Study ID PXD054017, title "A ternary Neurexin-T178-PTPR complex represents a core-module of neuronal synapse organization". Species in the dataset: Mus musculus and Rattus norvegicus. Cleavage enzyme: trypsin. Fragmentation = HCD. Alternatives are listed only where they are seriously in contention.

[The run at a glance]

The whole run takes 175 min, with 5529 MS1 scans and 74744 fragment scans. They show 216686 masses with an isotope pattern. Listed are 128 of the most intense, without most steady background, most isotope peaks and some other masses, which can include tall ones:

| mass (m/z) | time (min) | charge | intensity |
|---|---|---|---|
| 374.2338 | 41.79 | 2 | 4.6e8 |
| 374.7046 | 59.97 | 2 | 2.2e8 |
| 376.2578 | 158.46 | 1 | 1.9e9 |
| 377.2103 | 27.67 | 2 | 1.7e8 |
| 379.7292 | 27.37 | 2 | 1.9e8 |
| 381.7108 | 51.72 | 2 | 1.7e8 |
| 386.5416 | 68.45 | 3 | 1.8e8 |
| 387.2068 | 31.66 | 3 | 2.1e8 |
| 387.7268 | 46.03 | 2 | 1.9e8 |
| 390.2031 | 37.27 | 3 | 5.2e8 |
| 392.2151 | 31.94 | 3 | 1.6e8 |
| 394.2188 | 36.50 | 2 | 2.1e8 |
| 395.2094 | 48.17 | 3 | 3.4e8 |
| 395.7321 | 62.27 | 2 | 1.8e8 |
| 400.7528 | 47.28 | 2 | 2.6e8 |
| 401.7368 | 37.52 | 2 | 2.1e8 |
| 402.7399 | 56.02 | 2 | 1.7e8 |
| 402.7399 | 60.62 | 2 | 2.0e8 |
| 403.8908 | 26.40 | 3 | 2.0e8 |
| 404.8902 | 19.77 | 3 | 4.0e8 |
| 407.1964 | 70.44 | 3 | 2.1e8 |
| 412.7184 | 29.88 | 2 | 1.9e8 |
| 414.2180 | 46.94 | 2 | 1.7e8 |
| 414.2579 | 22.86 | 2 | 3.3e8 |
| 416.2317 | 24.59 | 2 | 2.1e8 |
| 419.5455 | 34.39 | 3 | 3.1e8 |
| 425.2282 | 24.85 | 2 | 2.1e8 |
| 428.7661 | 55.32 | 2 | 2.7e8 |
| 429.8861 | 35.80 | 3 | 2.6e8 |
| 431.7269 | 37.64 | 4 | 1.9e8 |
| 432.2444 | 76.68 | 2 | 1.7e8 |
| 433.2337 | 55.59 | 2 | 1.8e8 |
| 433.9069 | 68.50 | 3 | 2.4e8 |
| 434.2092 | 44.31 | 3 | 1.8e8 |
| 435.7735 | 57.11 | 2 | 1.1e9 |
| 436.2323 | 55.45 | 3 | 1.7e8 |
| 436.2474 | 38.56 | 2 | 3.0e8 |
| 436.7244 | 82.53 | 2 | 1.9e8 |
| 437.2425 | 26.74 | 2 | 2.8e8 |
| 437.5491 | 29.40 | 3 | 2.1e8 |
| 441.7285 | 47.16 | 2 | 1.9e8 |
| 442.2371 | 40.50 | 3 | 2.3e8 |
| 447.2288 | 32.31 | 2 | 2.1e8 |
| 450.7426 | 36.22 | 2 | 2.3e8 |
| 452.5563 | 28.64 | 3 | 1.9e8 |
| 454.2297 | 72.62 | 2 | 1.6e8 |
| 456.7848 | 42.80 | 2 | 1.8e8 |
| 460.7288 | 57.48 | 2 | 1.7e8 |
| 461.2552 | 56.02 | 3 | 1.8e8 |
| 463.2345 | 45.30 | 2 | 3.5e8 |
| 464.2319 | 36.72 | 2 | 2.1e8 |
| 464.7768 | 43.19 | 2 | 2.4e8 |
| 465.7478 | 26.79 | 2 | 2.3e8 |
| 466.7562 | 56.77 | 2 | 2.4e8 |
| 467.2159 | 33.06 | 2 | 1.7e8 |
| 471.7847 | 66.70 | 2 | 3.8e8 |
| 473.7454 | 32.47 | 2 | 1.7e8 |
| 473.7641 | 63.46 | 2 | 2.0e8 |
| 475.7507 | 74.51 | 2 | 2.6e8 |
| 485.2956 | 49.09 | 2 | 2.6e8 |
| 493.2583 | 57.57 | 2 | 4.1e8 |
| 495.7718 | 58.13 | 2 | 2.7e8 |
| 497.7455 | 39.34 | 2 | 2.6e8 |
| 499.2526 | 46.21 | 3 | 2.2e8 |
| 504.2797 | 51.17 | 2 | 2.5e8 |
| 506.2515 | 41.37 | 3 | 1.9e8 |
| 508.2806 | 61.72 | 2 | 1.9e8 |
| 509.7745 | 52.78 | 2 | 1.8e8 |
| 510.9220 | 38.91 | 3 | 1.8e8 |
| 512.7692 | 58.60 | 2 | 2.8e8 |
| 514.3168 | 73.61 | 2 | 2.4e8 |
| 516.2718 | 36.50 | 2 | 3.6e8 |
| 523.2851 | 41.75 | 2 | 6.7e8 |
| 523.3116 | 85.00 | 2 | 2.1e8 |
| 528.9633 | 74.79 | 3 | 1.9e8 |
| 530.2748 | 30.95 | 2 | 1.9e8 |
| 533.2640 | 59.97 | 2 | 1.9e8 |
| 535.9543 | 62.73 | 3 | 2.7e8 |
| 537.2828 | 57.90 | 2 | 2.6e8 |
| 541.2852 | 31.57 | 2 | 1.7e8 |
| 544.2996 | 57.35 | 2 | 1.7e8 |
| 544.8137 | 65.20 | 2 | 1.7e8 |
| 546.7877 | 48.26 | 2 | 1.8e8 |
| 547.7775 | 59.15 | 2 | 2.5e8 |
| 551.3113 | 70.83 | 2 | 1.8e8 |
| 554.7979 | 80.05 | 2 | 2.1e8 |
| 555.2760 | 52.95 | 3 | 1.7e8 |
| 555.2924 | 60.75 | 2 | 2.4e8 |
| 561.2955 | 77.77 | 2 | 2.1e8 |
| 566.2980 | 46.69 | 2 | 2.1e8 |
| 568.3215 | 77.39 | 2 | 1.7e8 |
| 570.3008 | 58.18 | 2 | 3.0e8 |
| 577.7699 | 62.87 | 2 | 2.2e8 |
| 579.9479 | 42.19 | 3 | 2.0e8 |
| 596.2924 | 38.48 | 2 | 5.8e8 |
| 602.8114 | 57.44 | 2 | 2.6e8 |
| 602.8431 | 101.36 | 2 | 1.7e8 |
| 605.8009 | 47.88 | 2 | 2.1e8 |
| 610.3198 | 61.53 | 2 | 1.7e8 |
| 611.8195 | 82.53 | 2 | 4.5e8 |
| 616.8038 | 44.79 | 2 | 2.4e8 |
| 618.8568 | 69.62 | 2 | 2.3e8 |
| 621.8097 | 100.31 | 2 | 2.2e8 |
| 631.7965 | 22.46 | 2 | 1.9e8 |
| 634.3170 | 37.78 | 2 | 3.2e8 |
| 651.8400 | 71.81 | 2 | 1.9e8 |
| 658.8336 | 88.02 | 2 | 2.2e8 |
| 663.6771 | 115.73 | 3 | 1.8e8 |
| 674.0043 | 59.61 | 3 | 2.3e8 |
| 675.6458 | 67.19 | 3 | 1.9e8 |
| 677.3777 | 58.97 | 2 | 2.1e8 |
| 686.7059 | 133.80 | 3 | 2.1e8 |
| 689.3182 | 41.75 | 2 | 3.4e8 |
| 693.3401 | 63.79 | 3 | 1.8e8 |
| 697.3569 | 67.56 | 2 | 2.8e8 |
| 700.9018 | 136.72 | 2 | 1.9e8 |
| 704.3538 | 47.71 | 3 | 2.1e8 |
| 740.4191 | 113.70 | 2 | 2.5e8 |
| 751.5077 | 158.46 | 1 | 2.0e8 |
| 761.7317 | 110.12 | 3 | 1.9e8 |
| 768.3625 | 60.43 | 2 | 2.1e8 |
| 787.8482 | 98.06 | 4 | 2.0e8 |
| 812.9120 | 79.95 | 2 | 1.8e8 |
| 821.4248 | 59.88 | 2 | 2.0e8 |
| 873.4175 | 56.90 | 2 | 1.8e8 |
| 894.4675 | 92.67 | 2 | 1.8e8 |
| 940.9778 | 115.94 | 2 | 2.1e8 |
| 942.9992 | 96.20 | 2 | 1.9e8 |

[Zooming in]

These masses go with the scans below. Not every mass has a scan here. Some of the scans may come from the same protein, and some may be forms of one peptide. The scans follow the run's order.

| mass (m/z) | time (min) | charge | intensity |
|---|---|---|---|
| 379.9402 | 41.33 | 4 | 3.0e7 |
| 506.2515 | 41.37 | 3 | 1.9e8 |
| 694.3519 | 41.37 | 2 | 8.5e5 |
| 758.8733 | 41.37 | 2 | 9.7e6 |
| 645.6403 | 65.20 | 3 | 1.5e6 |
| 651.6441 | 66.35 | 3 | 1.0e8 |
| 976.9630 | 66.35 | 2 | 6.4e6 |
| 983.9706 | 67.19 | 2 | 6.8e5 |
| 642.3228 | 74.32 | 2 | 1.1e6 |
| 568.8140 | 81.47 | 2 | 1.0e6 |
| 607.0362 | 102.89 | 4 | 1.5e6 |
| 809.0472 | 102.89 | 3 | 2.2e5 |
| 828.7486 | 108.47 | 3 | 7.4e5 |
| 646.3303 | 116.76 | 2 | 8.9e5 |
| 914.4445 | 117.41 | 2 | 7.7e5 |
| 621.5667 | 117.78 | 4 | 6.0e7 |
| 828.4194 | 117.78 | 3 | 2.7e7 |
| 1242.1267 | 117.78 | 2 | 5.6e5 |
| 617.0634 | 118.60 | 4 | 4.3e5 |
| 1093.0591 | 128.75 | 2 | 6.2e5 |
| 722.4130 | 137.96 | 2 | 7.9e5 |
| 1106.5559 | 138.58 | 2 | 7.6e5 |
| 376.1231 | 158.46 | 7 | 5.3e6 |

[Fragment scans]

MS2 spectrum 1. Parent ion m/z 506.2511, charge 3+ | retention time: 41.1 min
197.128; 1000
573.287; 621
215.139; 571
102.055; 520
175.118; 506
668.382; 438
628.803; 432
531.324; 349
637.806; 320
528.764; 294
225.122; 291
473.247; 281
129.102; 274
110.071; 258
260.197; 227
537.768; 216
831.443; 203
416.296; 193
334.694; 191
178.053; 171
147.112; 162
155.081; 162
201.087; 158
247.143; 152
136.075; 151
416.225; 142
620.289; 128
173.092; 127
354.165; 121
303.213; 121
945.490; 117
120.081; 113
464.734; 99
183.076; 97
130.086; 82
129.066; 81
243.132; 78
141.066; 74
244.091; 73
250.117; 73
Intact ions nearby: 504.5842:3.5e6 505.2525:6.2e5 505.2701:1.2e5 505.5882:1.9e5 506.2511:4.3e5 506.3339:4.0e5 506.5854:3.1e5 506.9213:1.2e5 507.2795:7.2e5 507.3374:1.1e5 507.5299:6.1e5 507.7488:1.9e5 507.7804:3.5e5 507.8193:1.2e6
Top candidate: ELEAENYHDIKR (prob. 99%)
Protein: Spectrin beta chain, non-erythrocytic 1 (Sptbn1, Q62261)
Assignments:
* 102.055 = a1
* 110.071 = H immonium
* 136.075 = Y immonium
* 173.092 = EA-28 internal
* 175.118 = y1
* 183.076 = EA-18 internal
* 201.087 = EA internal
* 215.139 = a2
* 225.122 = b2-18
* 243.132 = b2
* 244.091 = EN internal
* 303.213 = y2
* 334.694 = y5^2
* 354.165 = b3-18
* 416.225 = y6^2
* 416.296 = y3
* 464.734 = y7-17^2
* 473.247 = y7^2
* 528.764 = y8-18^2
* 531.324 = y4
* 537.768 = y8^2
* 573.287 = y9^2
* 628.803 = y10-18^2
* 637.806 = y10^2
* 668.382 = y5
* 831.443 = y6
* 945.490 = y7

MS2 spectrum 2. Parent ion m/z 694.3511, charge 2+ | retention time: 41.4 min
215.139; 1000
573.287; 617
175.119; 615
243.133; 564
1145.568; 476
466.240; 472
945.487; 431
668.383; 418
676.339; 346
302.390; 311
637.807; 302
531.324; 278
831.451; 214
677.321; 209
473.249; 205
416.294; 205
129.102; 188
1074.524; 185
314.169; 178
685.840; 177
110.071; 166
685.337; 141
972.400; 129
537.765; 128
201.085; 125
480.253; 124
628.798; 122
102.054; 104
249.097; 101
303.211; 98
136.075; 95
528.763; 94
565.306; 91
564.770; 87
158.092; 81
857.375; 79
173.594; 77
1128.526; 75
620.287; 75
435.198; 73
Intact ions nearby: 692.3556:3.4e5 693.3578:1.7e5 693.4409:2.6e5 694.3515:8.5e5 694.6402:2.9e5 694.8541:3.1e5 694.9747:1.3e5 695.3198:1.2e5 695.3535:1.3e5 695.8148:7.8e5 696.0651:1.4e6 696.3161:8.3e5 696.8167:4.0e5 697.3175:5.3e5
Against scan 1, the neutral mass is about 129.04 Da lighter. The two peak together, so the shorter may have broken off the longer in the ion source. Recurring here: scan 1's y4, y5, y6, y7, y7^2, y8^2, y9^2 and y10^2.
Top candidate: LEAENYHDIKR (prob. 99%)
Protein: Spectrin beta chain, non-erythrocytic 1 (Sptbn1, Q62261)
Assignments:
* 102.054 = E immonium
* 110.071 = H immonium
* 136.075 = Y immonium
* 158.092 = y1-17
* 175.119 = y1
* 201.085 = EA internal
* 215.139 = a2
* 243.133 = b2
* 303.211 = y2
* 314.169 = b3
* 416.294 = y3
* 473.249 = y7^2
* 528.763 = y8-18^2
* 531.324 = y4
* 537.765 = y8^2
* 564.770 = y9-17^2
* 573.287 = y9^2
* 628.798 = y10-18^2
* 637.807 = y10^2
* 668.383 = y5
* 685.337 = parent-18^2
* 685.840 = parent-17^2
* 831.451 = y6
* 857.375 = b7
* 945.487 = y7
* 972.400 = b8
* 1074.524 = y8
* 1128.526 = y9-17
* 1145.568 = y9

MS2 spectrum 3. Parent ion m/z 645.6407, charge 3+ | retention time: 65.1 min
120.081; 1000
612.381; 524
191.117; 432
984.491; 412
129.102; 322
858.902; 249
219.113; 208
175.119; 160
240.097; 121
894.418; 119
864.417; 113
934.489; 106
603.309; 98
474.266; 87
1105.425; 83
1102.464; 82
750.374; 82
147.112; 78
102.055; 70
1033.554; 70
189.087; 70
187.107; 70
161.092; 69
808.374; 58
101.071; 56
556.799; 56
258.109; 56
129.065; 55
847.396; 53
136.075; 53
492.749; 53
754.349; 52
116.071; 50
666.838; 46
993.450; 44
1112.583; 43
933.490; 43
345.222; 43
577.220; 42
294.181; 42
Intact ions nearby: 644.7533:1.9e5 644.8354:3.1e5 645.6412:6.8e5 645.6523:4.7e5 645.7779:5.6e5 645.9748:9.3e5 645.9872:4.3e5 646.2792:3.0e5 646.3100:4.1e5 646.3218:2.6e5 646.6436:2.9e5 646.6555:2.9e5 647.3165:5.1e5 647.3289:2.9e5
Top candidate: FATD(-h2o)GEGYKPC(cam)DPQVIR (prob. 45%); FATDGE(-h2o)GYKPC(cam)DPQVIR (prob. 35%); FAT(-h2o)DGEGYKPC(cam)DPQVIR (prob. 10%)
Protein: Spectrin beta chain, non-erythrocytic 1 (Sptbn1, Q62261)
Assignments under the best match:
* 101.071 = Q immonium
* 102.055 = E immonium
* 120.081 = F immonium
* 136.075 = Y immonium
* 175.119 = y1
* 191.117 = a2
* 219.113 = b2
* 492.749 = y8^2
* 556.799 = y9^2
* 612.381 = y5
* 666.838 = y11^2
* 808.374 = y14^2
* 858.902 = y15^2
* 894.418 = y16^2
* 984.491 = y8
* 1112.583 = y9

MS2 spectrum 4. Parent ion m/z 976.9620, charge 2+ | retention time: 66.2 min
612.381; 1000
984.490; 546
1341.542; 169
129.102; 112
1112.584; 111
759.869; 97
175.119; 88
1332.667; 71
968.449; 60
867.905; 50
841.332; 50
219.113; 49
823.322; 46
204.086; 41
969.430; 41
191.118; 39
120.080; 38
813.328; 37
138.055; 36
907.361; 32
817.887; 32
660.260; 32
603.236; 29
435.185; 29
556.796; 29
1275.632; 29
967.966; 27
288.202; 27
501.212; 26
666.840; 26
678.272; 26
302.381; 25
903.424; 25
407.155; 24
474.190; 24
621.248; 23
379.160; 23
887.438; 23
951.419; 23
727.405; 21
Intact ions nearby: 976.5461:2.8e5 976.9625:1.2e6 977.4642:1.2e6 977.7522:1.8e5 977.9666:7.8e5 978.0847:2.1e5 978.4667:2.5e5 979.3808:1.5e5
Top candidate: FATDGEGYKPC(cam)DPQVIR (prob. 99%)
Protein: Spectrin beta chain, non-erythrocytic 1 (Sptbn1, Q62261)
Assignments:
* 120.080 = F immonium
* 175.119 = y1
* 191.118 = a2
* 219.113 = b2
* 288.202 = y2
* 407.155 = GEGY internal
* 435.185 = b4
* 501.212 = KPC(cam)D internal
* 556.796 = y9^2
* 603.236 = b6-18
* 612.381 = y5
* 621.248 = b6
* 660.260 = b7-18
* 666.840 = y11^2
* 678.272 = b7
* 727.405 = y6
* 759.869 = y13^2
* 813.328 = a8
* 823.322 = b8-18
* 841.332 = b8
* 867.905 = y15^2
* 887.438 = y7
* 903.424 = y16^2
* 951.419 = b9-18
* 968.449 = parent-17^2
* 969.430 = b9
* 984.490 = y8
* 1112.584 = y9
* 1275.632 = y10
* 1332.667 = y11
* 1341.542 = b12

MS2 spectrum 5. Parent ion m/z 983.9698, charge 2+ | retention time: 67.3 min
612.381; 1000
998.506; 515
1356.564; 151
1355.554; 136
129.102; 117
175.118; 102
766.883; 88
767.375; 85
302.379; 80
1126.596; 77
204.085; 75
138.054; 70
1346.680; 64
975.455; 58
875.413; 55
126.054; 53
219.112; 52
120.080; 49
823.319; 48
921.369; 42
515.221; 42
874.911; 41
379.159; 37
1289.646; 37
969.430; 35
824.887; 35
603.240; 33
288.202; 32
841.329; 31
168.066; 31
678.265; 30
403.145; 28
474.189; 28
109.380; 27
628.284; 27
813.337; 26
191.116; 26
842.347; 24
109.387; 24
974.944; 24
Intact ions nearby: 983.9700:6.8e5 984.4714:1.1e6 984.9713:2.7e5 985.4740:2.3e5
Top candidate: no reliable match

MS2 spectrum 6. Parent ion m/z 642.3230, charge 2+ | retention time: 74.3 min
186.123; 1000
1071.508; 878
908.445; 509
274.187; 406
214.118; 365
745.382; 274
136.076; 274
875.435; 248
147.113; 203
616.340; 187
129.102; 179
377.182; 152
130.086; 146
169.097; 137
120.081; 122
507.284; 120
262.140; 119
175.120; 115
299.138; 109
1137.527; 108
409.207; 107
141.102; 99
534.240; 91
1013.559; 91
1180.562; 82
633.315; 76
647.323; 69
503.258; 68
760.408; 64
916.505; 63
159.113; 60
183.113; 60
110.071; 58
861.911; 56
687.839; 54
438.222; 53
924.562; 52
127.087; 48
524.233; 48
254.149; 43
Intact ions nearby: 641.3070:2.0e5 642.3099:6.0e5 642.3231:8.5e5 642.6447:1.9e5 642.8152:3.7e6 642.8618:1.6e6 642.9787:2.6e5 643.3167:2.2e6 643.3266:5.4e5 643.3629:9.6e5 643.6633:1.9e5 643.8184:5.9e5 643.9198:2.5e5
Top candidate: (fo)-HRPDLIDFDK (prob. 60%)
Protein: Spectrin beta chain, non-erythrocytic 1 (Sptbn1, Q62261) (or a close relative), if the peptide is right
Assignments:
* 110.071 = H immonium
* 120.081 = F immonium
* 129.102 = y1-18
* 130.086 = y1-17
* 147.113 = y1
* 262.140 = y2
* 409.207 = y3
* 438.222 = b7^2
* 524.233 = y4
* 534.240 = b4
* 633.315 = parent-18^2
* 647.323 = b5
* 760.408 = b6
* 875.435 = b7
* 1137.527 = b9

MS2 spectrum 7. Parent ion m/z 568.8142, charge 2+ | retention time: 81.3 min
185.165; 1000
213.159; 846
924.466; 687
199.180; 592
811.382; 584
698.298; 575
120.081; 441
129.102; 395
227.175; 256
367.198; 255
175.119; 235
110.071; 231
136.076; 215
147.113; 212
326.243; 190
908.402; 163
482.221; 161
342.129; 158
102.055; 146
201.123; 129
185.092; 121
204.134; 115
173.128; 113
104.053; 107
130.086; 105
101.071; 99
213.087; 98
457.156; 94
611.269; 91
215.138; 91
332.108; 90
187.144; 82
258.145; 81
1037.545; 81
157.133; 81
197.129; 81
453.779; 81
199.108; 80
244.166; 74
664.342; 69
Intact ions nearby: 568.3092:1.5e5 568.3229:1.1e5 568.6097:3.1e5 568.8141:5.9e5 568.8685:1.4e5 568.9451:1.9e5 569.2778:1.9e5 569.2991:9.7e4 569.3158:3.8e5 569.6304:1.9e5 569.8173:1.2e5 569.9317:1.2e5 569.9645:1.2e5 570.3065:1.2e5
Top candidate: VLLLSQ(deam)DYGK (prob. 99%)
Protein: Spectrin beta chain, non-erythrocytic 1 (Sptbn1, Q62261)
Assignments:
* 129.102 = y1-18
* 130.086 = y1-17
* 136.076 = Y immonium
* 147.113 = y1
* 173.128 = LS-28 internal
* 185.165 = a2
* 199.180 = LL-28 internal
* 201.123 = LS internal
* 204.134 = y2
* 213.159 = b2
* 227.175 = LL internal
* 326.243 = b3
* 332.108 = SQ(deam)D internal
* 367.198 = y3
* 482.221 = y4
* 611.269 = y5
* 698.298 = y6
* 811.382 = y7
* 924.466 = y8
* 1037.545 = y9

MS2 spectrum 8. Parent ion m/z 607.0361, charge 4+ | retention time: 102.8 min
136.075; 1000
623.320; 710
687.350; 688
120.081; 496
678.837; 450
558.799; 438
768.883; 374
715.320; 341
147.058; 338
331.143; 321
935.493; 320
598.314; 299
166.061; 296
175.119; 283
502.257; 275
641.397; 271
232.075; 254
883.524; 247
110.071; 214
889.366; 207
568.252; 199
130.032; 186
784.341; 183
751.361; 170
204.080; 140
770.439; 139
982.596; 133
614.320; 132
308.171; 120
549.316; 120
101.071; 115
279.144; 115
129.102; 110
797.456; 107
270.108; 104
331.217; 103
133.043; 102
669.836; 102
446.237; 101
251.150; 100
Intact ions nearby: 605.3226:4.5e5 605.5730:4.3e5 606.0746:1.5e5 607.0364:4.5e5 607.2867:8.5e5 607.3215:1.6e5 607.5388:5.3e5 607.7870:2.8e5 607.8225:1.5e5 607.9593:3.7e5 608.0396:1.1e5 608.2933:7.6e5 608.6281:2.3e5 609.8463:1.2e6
Top candidate: VAHMEFC(pam)YQELC(cam)QLAAERR (prob. 90%)
Protein: Spectrin beta chain, non-erythrocytic 1 (Sptbn1, Q62261)
Assignments:
* 101.071 = Q immonium
* 110.071 = H immonium
* 120.081 = F immonium
* 133.043 = C(cam) immonium
* 136.075 = Y immonium
* 175.119 = y1
* 308.171 = b3
* 331.217 = y2
* 502.257 = y8^2
* 558.799 = y9^2
* 568.252 = b5
* 614.320 = y10-18^2
* 623.320 = y10^2
* 678.837 = y11-17^2
* 687.350 = y11^2
* 715.320 = b6
* 768.883 = y12^2
* 889.366 = b7

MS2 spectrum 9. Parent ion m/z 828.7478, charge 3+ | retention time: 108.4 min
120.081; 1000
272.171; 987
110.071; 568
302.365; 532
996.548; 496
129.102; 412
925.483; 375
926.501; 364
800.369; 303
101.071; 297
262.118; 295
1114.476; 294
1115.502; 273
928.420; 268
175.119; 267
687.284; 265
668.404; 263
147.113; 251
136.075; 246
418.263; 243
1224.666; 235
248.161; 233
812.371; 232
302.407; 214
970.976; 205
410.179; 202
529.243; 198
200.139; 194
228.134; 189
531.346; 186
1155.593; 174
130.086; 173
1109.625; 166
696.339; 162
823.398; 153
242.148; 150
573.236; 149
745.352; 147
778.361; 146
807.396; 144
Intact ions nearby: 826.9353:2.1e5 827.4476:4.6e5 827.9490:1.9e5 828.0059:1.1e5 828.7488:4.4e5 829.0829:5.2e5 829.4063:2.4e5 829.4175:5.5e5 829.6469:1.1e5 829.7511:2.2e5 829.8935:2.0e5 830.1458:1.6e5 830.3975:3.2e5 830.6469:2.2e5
Top candidate: SNAHYNLQN(deam)AFNLAEQHLGLTK (prob. 55%); SNAHYNLQNAFN(deam)LAEQHLGLTK (prob. 40%)
Protein: Spectrin beta chain, non-erythrocytic 1 (Sptbn1, Q62261)
Assignments under the best match:
* 101.071 = Q immonium
* 110.071 = H immonium
* 120.081 = F immonium
* 129.102 = y1-18
* 130.086 = y1-17
* 136.075 = Y immonium
* 147.113 = y1
* 200.139 = NL-28 internal
* 228.134 = NL internal
* 242.148 = LQ internal
* 248.161 = y2
* 262.118 = FN internal
* 410.179 = b4
* 418.263 = y4
* 531.346 = y5
* 573.236 = b5
* 668.404 = y6
* 687.284 = b6
* 800.369 = b7
* 925.483 = y8
* 926.501 = y8 13C
* 928.420 = b8
* 996.548 = y9
* 1109.625 = y10
* 1114.476 = b10

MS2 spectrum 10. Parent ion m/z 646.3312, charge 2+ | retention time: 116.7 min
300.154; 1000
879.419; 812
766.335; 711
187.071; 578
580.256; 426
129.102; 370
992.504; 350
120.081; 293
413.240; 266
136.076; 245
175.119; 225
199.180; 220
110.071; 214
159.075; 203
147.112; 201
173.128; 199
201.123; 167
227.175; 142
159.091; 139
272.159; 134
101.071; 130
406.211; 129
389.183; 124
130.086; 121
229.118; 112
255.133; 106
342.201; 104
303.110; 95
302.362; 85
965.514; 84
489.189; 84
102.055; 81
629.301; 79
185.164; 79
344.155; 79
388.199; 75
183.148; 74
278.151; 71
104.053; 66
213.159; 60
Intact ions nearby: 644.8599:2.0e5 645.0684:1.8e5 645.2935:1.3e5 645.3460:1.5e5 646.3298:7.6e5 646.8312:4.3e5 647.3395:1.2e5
Top candidate: DALLLWC(pam)QMK (prob. 90%)
Protein: Spectrin beta chain, non-erythrocytic 1 (Sptbn1, Q62261) (or a close relative)
Assignments:
* 101.071 = Q immonium
* 104.053 = M immonium
* 129.102 = y1-18
* 130.086 = y1-17
* 147.112 = y1
* 159.075 = a2
* 159.091 = W immonium
* 187.071 = b2
* 199.180 = LL-28 internal
* 227.175 = LL internal
* 272.159 = a3
* 278.151 = y2
* 300.154 = b3
* 303.110 = C(pam)Q internal
* 388.199 = y3-18
* 389.183 = y3-17
* 406.211 = y3
* 413.240 = b4
* 489.189 = WC(pam)Q internal
* 580.256 = y4
* 766.335 = y5
* 879.419 = y6
* 992.504 = y7

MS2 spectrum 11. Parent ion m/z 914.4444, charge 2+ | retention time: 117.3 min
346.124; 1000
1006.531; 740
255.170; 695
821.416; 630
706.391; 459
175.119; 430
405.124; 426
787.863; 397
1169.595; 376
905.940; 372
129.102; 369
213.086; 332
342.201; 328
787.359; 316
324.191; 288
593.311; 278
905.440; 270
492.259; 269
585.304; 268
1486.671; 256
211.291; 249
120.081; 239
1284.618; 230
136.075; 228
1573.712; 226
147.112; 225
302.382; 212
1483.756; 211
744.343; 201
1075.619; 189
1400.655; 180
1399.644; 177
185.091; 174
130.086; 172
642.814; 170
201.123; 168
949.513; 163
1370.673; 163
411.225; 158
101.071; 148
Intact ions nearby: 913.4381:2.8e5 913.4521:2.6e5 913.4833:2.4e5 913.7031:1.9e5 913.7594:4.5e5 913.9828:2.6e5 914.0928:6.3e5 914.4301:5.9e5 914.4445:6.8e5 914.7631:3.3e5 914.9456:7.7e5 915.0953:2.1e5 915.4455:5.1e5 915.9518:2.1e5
Top candidate: (fo)-ILSSDDYGKDLTSVMR (prob. 80%)
Protein: Spectrin beta chain, non-erythrocytic 1 (Sptbn1, Q62261), if the peptide is right
Assignments:
* 136.075 = Y immonium
* 175.119 = y1
* 201.123 = LS internal
* 255.170 = b2
* 324.191 = b3-18
* 342.201 = b3
* 405.124 = SSDD internal
* 411.225 = b4-18
* 492.259 = y4
* 585.304 = y10^2
* 593.311 = y5
* 642.814 = y11^2
* 706.391 = y6
* 787.359 = y14^2
* 787.863 = y14^2 13C
* 821.416 = y7
* 905.440 = parent-18^2
* 905.940 = parent-18^2 13C
* 949.513 = y8
* 1006.531 = y9
* 1169.595 = y10
* 1284.618 = y11
* 1399.644 = y12
* 1400.655 = y12 13C
* 1486.671 = y13
* 1573.712 = y14

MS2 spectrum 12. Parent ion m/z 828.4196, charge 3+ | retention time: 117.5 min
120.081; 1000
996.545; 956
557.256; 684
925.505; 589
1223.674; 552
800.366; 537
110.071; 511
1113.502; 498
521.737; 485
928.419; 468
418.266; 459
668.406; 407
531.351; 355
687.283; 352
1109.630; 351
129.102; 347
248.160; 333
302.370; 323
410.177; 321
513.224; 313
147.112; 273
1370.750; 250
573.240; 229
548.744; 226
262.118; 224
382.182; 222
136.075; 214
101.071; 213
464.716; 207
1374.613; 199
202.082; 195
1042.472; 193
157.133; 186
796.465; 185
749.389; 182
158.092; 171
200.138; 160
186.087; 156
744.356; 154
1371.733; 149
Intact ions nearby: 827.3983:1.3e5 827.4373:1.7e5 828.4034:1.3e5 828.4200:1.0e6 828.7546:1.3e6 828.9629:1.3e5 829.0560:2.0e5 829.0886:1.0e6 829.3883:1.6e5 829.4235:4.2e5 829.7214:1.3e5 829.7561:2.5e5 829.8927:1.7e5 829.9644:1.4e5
Top candidate: SNAHYNLQNAFNLAEQHLGLTK (prob. 99%)
Protein: Spectrin beta chain, non-erythrocytic 1 (Sptbn1, Q62261)
Assignments:
* 101.071 = Q immonium
* 110.071 = H immonium
* 120.081 = F immonium
* 129.102 = y1-18
* 136.075 = Y immonium
* 147.112 = y1
* 158.092 = NA-28 internal
* 186.087 = NA internal
* 202.082 = b2
* 248.160 = y2
* 262.118 = FN internal
* 382.182 = a4
* 410.177 = b4
* 418.266 = y4
* 464.716 = b8^2
* 513.224 = b9-17^2
* 521.737 = b9^2
* 531.351 = y5
* 548.744 = b10-17^2
* 557.256 = b10^2
* 573.240 = b5
* 668.406 = y6
* 687.283 = b6
* 744.356 = b13^2
* 796.465 = y7
* 800.366 = b7
* 925.505 = y8
* 928.419 = b8
* 996.545 = y9
* 1042.472 = b9
* 1109.630 = y10
* 1113.502 = b10
* 1223.674 = y11
* 1370.750 = y12
* 1371.733 = y12 13C
* 1374.613 = b12

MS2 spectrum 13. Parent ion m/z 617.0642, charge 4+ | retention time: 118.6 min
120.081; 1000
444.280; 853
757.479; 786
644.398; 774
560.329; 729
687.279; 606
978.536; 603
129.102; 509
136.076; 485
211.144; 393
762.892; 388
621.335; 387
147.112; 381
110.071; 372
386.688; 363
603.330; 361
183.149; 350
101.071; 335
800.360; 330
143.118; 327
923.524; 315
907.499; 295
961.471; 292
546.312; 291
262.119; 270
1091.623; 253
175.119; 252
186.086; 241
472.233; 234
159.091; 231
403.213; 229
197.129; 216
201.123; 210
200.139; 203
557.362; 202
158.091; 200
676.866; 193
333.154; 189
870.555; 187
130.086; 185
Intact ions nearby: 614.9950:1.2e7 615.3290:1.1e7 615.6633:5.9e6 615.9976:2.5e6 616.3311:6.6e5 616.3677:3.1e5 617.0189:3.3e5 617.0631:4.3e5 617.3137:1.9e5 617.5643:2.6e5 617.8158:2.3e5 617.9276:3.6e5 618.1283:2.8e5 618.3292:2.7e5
Top candidate: SNAHYNLQNAFNLAEQHLGLT(-h2o)K (prob. 25%); SNAHYNLQNAFNLAE(-h2o)QHLGLTK (prob. 15%)
Protein: Spectrin beta chain, non-erythrocytic 1 (Sptbn1, Q62261), if the peptide is right
Assignments under the best match:
* 101.071 = Q immonium
* 110.071 = H immonium
* 120.081 = F immonium
* 129.102 = y1-18
* 130.086 = y1-17
* 136.076 = Y immonium
* 147.112 = y1
* 333.154 = NAF internal
* 546.312 = y10^2
* 603.330 = y11^2
* 676.866 = y12^2
* 687.279 = b6
* 800.360 = b7
* 907.499 = y8
* 978.536 = y9
* 1091.623 = y10

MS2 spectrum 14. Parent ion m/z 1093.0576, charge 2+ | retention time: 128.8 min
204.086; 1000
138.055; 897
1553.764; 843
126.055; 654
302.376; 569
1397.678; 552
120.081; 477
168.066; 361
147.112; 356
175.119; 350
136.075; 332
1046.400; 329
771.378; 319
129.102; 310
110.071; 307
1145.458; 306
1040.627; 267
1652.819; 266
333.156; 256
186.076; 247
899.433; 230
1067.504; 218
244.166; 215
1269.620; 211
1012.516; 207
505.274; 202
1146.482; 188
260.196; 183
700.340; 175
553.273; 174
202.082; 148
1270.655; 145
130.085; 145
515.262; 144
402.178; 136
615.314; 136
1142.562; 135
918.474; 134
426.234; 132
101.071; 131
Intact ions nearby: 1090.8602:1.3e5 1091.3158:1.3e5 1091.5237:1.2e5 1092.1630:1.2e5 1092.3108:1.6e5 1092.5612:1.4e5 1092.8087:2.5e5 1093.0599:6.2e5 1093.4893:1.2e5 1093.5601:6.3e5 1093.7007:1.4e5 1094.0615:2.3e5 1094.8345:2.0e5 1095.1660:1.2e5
Top candidate: FANSLVGVQQQ(deam)LQAFNTYR (prob. 50%); FANSLVGVQQ(deam)QLQAFNTYR (prob. 45%)
Protein: Spectrin beta chain, non-erythrocytic 1 (Sptbn1, Q62261)
Assignments under the best match:
* 101.071 = Q immonium
* 120.081 = F immonium
* 136.075 = Y immonium
* 175.119 = y1
* 333.156 = b3
* 402.178 = b4-18
* 515.262 = b5-18
* 553.273 = y4
* 615.314 = b6-17
* 700.340 = y5
* 771.378 = y6
* 899.433 = y7
* 918.474 = y16-17^2
* 1012.516 = y8
* 1269.620 = y10
* 1397.678 = y11
* 1553.764 = y13
* 1652.819 = y14

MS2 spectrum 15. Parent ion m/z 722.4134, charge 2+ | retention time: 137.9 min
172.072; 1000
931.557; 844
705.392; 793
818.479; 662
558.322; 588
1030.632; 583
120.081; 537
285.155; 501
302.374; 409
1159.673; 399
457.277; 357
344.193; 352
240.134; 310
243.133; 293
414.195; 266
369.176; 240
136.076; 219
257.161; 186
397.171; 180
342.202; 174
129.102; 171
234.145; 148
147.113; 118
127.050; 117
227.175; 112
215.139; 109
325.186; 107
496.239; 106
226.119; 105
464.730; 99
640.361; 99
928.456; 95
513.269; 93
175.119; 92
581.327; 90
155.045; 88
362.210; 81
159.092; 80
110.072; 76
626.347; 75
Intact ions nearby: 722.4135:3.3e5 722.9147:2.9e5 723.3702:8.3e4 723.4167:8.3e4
Top candidate: unassigned

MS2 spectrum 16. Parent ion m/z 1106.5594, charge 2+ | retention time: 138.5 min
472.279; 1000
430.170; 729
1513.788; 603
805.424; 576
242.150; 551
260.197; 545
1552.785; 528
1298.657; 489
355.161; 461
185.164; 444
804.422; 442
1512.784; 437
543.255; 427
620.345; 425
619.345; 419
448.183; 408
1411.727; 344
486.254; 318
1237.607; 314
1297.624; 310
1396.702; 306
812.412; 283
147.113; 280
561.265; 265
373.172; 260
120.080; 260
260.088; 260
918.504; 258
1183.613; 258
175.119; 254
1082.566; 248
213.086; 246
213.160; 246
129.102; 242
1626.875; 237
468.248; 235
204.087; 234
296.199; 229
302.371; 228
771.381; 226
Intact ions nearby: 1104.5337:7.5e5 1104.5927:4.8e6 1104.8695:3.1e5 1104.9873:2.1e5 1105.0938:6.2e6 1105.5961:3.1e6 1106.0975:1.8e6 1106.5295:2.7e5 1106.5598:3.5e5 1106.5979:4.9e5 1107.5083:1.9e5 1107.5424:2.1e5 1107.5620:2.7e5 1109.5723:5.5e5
Top candidate: (fo)-FANSLVGVQQQLQAFNTYR (prob. 30%); FANS(fo)LVGVQQQLQAFNTYR (prob. 10%)
Protein: Spectrin beta chain, non-erythrocytic 1 (Sptbn1, Q62261), if the peptide is right
Assignments under the best match:
* 120.080 = F immonium
* 175.119 = y1
* 430.170 = b4-18
* 448.183 = b4
* 543.255 = b5-18
* 561.265 = b5
* 771.381 = y6
* 1396.702 = y11
* 1512.784 = b14
* 1513.788 = b14 13C
* 1552.785 = y13

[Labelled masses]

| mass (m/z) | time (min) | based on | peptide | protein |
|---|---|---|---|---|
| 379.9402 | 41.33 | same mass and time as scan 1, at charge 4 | ELEAENYHDIKR | Sptbn1 |
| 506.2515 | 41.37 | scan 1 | ELEAENYHDIKR | Sptbn1 |
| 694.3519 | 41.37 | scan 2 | LEAENYHDIKR | Sptbn1 |
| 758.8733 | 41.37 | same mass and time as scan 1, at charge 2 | ELEAENYHDIKR | Sptbn1 |
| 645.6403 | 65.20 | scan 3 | FATD(-h2o)GEGYKPC(cam)DPQVIR (site uncertain) | Sptbn1 |
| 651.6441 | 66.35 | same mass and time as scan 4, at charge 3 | FATDGEGYKPC(cam)DPQVIR | Sptbn1 |
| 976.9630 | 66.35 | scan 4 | FATDGEGYKPC(cam)DPQVIR | Sptbn1 |
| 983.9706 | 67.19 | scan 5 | unknown | - |
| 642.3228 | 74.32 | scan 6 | (fo)-HRPDLIDFDK (uncertain) | Sptbn1 (or a close relative), if the peptide is right |
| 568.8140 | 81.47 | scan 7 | VLLLSQ(deam)DYGK | Sptbn1 |
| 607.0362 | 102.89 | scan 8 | VAHMEFC(pam)YQELC(cam)QLAAERR | Sptbn1 |
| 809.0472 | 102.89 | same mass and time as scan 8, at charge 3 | VAHMEFC(pam)YQELC(cam)QLAAERR | Sptbn1 |
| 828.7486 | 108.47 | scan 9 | SNAHYNLQN(deam)AFNLAEQHLGLTK (site uncertain) | Sptbn1 |
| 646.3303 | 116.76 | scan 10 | DALLLWC(pam)QMK | Sptbn1 (or a close relative) |
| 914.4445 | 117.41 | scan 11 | (fo)-ILSSDDYGKDLTSVMR (uncertain) | Sptbn1, if the peptide is right |
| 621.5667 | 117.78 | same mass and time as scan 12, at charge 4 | SNAHYNLQNAFNLAEQHLGLTK | Sptbn1 |
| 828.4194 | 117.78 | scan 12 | SNAHYNLQNAFNLAEQHLGLTK | Sptbn1 |
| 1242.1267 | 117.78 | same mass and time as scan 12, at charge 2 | SNAHYNLQNAFNLAEQHLGLTK | Sptbn1 |
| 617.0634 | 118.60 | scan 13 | SNAHYNLQNAFNLAEQHLGLT(-h2o)K (only a guess) | Sptbn1, if the peptide is right |
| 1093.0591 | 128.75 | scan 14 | FANSLVGVQQQ(deam)LQAFNTYR (site uncertain) | Sptbn1 |
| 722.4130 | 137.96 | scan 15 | unknown | - |
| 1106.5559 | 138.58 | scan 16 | (fo)-FANSLVGVQQQLQAFNTYR (only a guess) | Sptbn1, if the peptide is right |
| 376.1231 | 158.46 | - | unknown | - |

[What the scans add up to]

- Scans 1, 2, 3, 4, 7, 8, 9, 10, 12 and 14: 8 peptides of Spectrin beta chain, non-erythrocytic 1 (Sptbn1, Q62261). These scans cover residues 177-186, 228-249, 330-348, 487-498, 549-558, 594-610 and 613-631 of its 2363 residues. 1 of the peptides could also come from a close relative. Scans 6, 11, 13 and 16 may belong here too.